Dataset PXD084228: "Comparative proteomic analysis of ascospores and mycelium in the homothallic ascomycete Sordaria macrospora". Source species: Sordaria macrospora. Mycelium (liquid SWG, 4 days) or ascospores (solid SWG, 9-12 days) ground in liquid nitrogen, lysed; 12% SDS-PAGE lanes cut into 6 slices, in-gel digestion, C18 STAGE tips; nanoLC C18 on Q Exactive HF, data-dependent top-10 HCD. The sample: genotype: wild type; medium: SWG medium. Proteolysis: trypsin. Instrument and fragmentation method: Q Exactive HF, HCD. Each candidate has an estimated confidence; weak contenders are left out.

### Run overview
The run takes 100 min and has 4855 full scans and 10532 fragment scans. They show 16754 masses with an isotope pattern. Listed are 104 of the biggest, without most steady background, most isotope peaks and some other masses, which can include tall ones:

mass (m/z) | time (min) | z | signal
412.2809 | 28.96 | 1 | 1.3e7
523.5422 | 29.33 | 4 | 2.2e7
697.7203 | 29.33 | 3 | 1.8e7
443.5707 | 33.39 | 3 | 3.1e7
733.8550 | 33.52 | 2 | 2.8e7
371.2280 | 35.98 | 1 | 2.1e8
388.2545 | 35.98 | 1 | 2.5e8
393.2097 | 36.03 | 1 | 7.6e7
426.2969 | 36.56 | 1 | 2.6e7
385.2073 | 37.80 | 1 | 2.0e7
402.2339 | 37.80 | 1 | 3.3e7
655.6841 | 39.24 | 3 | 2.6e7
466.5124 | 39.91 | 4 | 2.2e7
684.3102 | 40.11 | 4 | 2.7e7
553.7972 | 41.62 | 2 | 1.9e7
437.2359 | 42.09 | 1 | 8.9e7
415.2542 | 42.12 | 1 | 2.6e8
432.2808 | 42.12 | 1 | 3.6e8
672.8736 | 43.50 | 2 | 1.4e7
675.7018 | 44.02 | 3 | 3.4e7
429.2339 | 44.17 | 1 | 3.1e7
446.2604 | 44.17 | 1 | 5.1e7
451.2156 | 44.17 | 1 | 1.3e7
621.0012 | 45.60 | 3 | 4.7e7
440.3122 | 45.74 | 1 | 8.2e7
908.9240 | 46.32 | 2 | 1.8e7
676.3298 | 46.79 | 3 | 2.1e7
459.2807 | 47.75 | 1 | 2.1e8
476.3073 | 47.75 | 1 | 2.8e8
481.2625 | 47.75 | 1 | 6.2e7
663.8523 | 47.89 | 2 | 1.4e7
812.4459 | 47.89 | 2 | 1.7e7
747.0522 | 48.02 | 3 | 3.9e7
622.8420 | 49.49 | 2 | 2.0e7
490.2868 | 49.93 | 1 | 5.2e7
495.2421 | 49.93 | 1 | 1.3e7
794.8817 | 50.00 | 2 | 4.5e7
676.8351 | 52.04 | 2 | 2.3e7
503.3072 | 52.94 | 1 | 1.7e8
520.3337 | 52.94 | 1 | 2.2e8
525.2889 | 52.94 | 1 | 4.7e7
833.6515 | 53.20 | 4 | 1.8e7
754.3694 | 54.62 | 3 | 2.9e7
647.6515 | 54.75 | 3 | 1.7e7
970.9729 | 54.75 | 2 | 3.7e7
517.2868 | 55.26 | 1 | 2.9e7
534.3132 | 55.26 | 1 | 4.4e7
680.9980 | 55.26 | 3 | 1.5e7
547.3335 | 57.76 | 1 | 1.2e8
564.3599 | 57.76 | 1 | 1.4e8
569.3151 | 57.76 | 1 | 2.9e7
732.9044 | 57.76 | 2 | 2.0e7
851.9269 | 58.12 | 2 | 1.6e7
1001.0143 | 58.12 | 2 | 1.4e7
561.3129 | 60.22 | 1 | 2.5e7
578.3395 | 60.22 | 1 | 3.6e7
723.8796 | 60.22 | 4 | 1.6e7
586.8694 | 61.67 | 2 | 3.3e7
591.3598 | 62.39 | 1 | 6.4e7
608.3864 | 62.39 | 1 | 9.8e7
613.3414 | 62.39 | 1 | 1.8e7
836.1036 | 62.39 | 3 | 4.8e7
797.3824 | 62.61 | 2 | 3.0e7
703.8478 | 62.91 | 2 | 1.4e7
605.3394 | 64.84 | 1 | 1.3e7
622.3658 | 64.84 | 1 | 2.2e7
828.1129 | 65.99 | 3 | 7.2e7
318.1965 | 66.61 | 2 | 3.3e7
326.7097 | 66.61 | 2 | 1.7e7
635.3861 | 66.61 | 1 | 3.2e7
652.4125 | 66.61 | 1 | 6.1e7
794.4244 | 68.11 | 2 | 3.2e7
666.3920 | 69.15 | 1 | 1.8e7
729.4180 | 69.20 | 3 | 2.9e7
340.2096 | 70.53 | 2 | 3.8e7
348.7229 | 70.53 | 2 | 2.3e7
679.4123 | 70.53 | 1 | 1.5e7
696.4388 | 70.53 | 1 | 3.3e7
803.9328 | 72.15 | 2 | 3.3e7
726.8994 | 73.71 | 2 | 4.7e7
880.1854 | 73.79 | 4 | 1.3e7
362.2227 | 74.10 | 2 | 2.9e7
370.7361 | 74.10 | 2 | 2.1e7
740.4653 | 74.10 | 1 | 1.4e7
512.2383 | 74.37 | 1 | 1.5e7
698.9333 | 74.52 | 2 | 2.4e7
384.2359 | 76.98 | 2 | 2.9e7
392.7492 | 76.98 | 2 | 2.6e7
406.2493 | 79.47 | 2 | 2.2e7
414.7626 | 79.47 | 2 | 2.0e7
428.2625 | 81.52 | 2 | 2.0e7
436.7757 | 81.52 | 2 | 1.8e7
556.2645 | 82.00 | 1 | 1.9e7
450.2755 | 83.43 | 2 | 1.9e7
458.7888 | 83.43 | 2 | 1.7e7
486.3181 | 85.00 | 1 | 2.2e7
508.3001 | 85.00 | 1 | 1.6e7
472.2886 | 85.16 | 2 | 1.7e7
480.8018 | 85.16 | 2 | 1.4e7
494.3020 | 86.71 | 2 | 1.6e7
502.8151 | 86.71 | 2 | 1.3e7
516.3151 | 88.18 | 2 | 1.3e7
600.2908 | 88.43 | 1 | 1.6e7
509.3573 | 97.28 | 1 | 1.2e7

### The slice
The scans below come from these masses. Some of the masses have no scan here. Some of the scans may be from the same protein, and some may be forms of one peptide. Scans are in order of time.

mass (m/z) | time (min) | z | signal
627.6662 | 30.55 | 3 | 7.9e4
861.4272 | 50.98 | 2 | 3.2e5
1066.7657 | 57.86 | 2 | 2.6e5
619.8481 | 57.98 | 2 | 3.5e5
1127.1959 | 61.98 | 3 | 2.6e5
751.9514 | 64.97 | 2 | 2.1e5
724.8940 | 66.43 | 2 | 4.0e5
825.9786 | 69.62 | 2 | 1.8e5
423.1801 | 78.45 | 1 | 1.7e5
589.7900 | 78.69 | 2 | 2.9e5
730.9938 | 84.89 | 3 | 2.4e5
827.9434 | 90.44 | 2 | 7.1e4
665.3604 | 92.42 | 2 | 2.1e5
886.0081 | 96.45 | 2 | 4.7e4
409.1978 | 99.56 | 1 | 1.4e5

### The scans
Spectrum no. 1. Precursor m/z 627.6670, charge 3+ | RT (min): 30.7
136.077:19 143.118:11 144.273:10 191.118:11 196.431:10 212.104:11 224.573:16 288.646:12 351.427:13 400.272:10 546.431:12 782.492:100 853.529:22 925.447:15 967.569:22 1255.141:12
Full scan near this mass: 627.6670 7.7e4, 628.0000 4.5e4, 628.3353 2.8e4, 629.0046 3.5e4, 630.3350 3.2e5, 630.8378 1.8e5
Peptide: DGVGALGGTDANAPATLRPK
Estimated confidence: low
From: Conserved oligomeric Golgi complex subunit 4 (SMACR_04568, A0A8S9A2I1), if the peptide is right
Identified fragments:
y7 782.492
y9 967.569
y8 853.529
y3 400.272

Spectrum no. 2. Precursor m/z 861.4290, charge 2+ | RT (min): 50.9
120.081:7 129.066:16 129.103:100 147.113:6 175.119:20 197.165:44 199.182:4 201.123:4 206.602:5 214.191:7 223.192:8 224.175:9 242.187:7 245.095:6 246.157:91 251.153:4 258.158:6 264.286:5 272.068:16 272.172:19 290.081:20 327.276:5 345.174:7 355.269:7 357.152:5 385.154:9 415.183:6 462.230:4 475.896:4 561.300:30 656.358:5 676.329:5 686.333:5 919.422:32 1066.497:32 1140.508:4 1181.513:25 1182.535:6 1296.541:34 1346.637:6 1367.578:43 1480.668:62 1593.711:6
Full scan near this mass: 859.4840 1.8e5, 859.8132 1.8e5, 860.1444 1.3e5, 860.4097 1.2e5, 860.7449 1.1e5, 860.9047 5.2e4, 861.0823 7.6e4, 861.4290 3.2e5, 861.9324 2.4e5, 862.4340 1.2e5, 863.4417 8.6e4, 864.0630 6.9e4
Peptide: KLLMALN[+0.9840]EC[+57.0215]TEWGR
Estimated confidence: low
From: AP complex subunit beta (SMACR_06034, A0A8S8ZAG0), if the peptide is right
Identified fragments:
y12 1480.668
y11 1367.578
y1 175.119
b2-18 224.175
a2 214.191
b3 355.269
b2 242.187
y13 1593.711
a3 327.276

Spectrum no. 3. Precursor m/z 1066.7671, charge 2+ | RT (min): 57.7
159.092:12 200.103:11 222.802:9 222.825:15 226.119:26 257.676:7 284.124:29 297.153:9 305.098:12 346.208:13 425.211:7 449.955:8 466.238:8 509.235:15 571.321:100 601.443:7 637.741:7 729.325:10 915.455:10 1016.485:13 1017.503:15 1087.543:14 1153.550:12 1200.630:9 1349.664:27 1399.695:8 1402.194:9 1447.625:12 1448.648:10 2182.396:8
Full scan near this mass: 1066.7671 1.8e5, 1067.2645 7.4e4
Peptide: not identified

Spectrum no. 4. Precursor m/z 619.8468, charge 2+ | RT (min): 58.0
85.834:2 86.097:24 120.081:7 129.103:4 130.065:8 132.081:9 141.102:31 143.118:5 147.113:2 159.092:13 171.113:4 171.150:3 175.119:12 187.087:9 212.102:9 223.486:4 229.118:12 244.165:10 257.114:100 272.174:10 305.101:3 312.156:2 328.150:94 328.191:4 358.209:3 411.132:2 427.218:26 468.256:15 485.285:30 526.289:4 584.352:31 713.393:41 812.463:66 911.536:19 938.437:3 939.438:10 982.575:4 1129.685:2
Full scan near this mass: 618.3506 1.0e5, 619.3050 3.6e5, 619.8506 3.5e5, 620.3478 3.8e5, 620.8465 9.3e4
Peptide: no reliable match

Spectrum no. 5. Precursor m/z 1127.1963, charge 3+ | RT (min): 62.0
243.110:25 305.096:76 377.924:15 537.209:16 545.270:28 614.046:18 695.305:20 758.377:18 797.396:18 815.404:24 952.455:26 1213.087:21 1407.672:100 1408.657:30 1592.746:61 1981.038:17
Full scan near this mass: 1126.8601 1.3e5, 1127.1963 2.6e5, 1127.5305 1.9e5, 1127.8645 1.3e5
Peptide: GGQQNNIENLLDIDFDGGAPASAEHGGGVGTPDR via the M+1 peak
Estimated confidence: low
From: AP complex subunit beta (SMACR_06034, A0A8S8ZAG0), if the peptide is right
Identified fragments:
y15 1407.672
y18 1592.746
b29-18^2 1408.657
y5 545.270
y10 952.455
b3 243.110
y9 815.404
y8 758.377
y9-18 797.396

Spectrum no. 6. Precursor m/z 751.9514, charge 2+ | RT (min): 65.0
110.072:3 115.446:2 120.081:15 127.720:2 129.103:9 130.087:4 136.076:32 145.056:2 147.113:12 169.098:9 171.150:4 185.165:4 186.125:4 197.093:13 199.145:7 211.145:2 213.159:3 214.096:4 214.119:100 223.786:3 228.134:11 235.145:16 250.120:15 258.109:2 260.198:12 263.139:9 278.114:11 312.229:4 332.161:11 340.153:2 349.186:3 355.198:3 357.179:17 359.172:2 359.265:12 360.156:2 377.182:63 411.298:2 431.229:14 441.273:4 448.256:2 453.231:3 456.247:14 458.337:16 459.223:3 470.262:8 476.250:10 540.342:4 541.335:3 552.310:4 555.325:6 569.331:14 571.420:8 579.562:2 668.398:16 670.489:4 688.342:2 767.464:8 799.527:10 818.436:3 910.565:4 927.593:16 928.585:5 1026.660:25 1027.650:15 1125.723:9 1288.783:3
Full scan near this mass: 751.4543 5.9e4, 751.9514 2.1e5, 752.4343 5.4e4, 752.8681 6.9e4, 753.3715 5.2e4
Peptide: VNYVVQEVIVVIK via the M+1 peak
Estimated confidence: high
From: AP complex subunit beta (SMACR_06034, A0A8S8ZAG0)
Identified fragments:
b2 214.119
b3 377.182
immonium Y 136.076
y9 1026.660
internal-VQE 357.179
internal-YV-28 235.145
y8 927.593
y4 458.337
internal-NY-28 250.120
internal-VVQE 456.247
b2-17 197.093
y1 147.113
y3 359.265
y2 260.198
internal-NY 278.114
internal-VQ 228.134
y7 799.527
b4 476.250
y10 1125.723
internal-YV 263.139
y1-18 129.103
internal-QEVI 470.262
y5 571.420
internal-VV 199.145
internal-VI-28 185.165
a2 186.125
y6 670.489
internal-VV-28 171.150
y8-17 910.565
internal-VIV 312.229
y1-17 130.087
internal-EVIV 441.273
b4-17 459.223
a3 349.186
y11 1288.783
internal-VI 213.159
internal-QE 258.109
a4 448.256
b3-17 360.156
b3-18 359.172
internal-VIVV 411.298

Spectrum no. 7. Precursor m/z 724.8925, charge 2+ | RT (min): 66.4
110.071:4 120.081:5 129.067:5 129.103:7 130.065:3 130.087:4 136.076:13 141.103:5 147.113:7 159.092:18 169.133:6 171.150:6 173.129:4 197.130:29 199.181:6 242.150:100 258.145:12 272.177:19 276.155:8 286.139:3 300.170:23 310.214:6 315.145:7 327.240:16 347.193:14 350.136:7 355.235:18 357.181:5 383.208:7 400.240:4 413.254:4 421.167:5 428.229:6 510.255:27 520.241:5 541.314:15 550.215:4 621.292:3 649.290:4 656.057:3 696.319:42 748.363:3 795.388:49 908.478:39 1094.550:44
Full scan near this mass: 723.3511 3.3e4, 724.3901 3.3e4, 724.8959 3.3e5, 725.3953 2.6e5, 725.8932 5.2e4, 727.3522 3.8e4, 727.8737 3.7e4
Peptide: GALIWIVGEYAEK
Estimated confidence: high
From: AP complex subunit beta (SMACR_06034, A0A8S8ZAG0)
Identified fragments:
b3 242.150
y7 795.388
y9 1094.550
y6 696.319
y8 908.478
y4 510.255
internal-IW 300.170
internal-IW-28 272.177
immonium W 159.092
b4 355.235
a4 327.240
b5 541.314
y3 347.193
immonium Y 136.076
y2-18 258.145
y2 276.155
y1-18 129.103
internal-GEY 350.136
y1 147.113
b2 129.067
internal-LIW 413.254
y1-17 130.087
y5-18 621.292
internal-VGE 286.139

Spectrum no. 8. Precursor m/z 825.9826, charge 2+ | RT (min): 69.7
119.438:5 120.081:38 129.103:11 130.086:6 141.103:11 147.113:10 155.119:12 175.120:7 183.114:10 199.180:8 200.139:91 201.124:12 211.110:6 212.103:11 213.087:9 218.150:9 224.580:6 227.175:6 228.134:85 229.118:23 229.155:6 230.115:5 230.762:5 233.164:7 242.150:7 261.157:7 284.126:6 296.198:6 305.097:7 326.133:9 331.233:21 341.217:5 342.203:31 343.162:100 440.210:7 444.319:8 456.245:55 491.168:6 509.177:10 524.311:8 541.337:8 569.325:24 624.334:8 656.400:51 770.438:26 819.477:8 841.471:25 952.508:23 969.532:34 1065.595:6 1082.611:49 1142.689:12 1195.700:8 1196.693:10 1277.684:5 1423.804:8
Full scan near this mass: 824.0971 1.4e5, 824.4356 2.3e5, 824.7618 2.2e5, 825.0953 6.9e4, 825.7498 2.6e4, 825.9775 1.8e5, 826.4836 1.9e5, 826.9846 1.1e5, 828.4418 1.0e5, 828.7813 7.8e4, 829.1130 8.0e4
Peptide: NIDLLLQANPDILAK
Estimated confidence: fairly high
From: AP complex subunit beta (SMACR_06034, A0A8S8ZAG0)
Identified fragments:
b3 343.162
a2 200.139
b2 228.134
b4 456.245
y6 656.400
y10 1082.611
y9 969.532
internal-IDL 342.203
y7 770.438
y8 841.471
b5 569.325
internal-ID 229.118
y9-17 952.508
y3 331.233
y2-17 201.124
y1-18 129.103
internal-NP 212.103
y1 147.113
y11 isotope 1196.693
y2 218.150
internal-PD 213.087
b3-17 326.133
y4 444.319
internal-LL-28 199.180
y13 1423.804
y5-18 541.337
y11 1195.700
internal-NPDI 440.210
internal-LQ 242.150
b2-17 211.110
y1-17 130.086
internal-LL 227.175
y10-17 1065.595

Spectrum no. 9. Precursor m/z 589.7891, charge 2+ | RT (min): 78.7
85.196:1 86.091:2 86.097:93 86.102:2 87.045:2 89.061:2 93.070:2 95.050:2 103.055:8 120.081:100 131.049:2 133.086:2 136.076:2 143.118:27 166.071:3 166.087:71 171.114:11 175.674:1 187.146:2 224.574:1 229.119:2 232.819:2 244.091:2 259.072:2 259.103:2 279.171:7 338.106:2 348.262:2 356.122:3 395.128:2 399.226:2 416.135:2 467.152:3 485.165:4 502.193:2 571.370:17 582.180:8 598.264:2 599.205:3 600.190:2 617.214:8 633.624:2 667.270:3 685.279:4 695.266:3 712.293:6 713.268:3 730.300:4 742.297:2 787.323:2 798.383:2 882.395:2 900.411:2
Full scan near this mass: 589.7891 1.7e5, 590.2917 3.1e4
Peptide: SGGGNEDLLGLF
Estimated confidence: high
From: AP complex subunit beta (SMACR_06034, A0A8S8ZAG0)
Identified fragments:
immonium F 120.081
immonium L/I 86.097
y1 166.087
internal-LG-28 143.118
internal-LG 171.114
b7 617.214
y2 279.171
b8-18 712.293
b6-17 485.165
b8 730.300
b7-18 599.205
b8-17 713.268
b5-17 356.122
internal-DLLG 399.226
b7-17 600.190
b6 502.193
b10 900.411
b10-18 882.395
internal-NE 244.091
b4 259.103
internal-DL 229.119

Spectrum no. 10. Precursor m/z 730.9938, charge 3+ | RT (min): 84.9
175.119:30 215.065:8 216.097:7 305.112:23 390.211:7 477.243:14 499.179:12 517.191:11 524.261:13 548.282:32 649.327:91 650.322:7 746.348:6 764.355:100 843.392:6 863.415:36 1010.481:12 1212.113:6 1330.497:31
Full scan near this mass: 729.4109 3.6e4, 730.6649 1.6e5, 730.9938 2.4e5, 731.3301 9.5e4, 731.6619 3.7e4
Peptide: none found

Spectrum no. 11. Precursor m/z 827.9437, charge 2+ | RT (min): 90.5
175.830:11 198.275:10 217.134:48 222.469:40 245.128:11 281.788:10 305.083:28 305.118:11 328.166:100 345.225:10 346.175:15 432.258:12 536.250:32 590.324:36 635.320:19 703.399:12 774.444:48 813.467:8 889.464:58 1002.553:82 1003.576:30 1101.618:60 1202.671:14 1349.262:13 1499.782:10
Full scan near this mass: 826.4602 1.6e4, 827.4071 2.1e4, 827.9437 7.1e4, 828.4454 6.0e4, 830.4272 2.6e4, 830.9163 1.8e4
Peptide: [-17.0265]-QPPFTVLDALSASGLR
Estimated confidence: high
From: tRNA (guanine(26)-N(2))-dimethyltransferase (SMACR_01012, A0A8S8ZTR5)
Identified fragments:
internal-PFT-18 328.166
y10 1002.553
y11 1101.618
y9 889.464
y8 774.444
internal-PF-28 217.134
y6 590.324
b5-18 536.250
b6-18 635.320
internal-PFT 346.175
y12 1202.671
y7 703.399
y4 432.258
internal-PF 245.128
y3 345.225

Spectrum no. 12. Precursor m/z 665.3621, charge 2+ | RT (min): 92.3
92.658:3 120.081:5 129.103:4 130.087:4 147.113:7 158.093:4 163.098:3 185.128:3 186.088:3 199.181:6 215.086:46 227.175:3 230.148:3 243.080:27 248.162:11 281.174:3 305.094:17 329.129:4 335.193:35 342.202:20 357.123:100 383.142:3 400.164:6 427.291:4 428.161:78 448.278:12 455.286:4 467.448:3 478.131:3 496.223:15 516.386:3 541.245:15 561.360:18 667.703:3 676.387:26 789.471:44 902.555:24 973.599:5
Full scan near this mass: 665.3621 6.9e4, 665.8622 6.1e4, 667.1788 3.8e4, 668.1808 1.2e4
Peptide: C[+39.9949]VNALLDLISTK
Estimated confidence: medium
From: AP complex subunit beta (SMACR_06034, A0A8S8ZAG0), if the peptide is right
Identified fragments:
b3 357.123
b4 428.161
a2 215.086
y7 789.471
y3 335.193
b2 243.080
y6 676.387
y8 902.555
internal-LLD 342.202
y5 561.360
b5 541.245
y4 448.278
y2 248.162
y1 147.113
a4 400.164
internal-LL-28 199.181
y9 973.599
y1-17 130.087
internal-NA-28 158.093
a3 329.129
internal-LLDL 455.286
y1-18 129.103
internal-NA 186.088
internal-LL 227.175
y2-18 230.148
internal-AL 185.128

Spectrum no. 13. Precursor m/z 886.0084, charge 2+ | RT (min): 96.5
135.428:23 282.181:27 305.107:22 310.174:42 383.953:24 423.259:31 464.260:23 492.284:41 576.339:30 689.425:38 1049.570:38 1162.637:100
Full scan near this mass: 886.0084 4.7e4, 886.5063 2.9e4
Peptide: [-17.0265]-QVVLSVLC[+57.0215]SLLNTTLK
Estimated confidence: fairly high
From: High-temperature-induced dauer-formation protein (SMACR_06534, A0A8S8ZXE5)
Identified fragments:
y10 1162.637
b3 310.174
b5-18 492.284
y6 689.425
y9 1049.570
b4 423.259
y5 576.339
a3 282.181

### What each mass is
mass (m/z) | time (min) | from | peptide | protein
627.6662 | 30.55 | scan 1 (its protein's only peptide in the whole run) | DGVGALGGTDANAPATLRPK (uncertain) | Conserved oligomeric Golgi complex subunit 4 (A0A8S9A2I1), if the peptide is right (rests on one peptide)
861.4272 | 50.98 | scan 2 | KLLMALN[+0.9840]EC[+57.0215]TEWGR (only a guess) | AP complex subunit beta (A0A8S8ZAG0), if the peptide is right
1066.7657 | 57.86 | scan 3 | unlabelled | -
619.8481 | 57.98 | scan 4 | unlabelled | -
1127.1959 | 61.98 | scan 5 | GGQQNNIENLLDIDFDGGAPASAEHGGGVGTPDR via the M+1 peak (uncertain) | AP complex subunit beta (A0A8S8ZAG0), if the peptide is right
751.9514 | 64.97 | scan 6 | VNYVVQEVIVVIK via the M+1 peak | AP complex subunit beta (A0A8S8ZAG0)
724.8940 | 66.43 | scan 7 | GALIWIVGEYAEK | AP complex subunit beta (A0A8S8ZAG0)
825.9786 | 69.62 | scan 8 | NIDLLLQANPDILAK | AP complex subunit beta (A0A8S8ZAG0)
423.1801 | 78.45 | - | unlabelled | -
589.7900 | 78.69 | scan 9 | SGGGNEDLLGLF | AP complex subunit beta (A0A8S8ZAG0)
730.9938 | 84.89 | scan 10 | unlabelled | -
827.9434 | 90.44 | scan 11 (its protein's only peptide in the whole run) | [-17.0265]-QPPFTVLDALSASGLR | tRNA (guanine(26)-N(2))-dimethyltransferase (A0A8S8ZTR5) (rests on one peptide)
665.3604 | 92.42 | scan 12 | C[+39.9949]VNALLDLISTK (uncertain) | AP complex subunit beta (A0A8S8ZAG0), if the peptide is right
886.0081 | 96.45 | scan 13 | [-17.0265]-QVVLSVLC[+57.0215]SLLNTTLK | High-temperature-induced dauer-formation protein (A0A8S8ZXE5)
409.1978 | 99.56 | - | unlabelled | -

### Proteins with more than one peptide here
- Scans 6, 7, 8 and 9: 4 peptides of AP complex subunit beta (SMACR_06034, A0A8S8ZAG0). These scans cover residues 307-321, 405-417, 447-459 and 741-752 of its 752 residues. Scans 2, 5 and 12 may belong here too.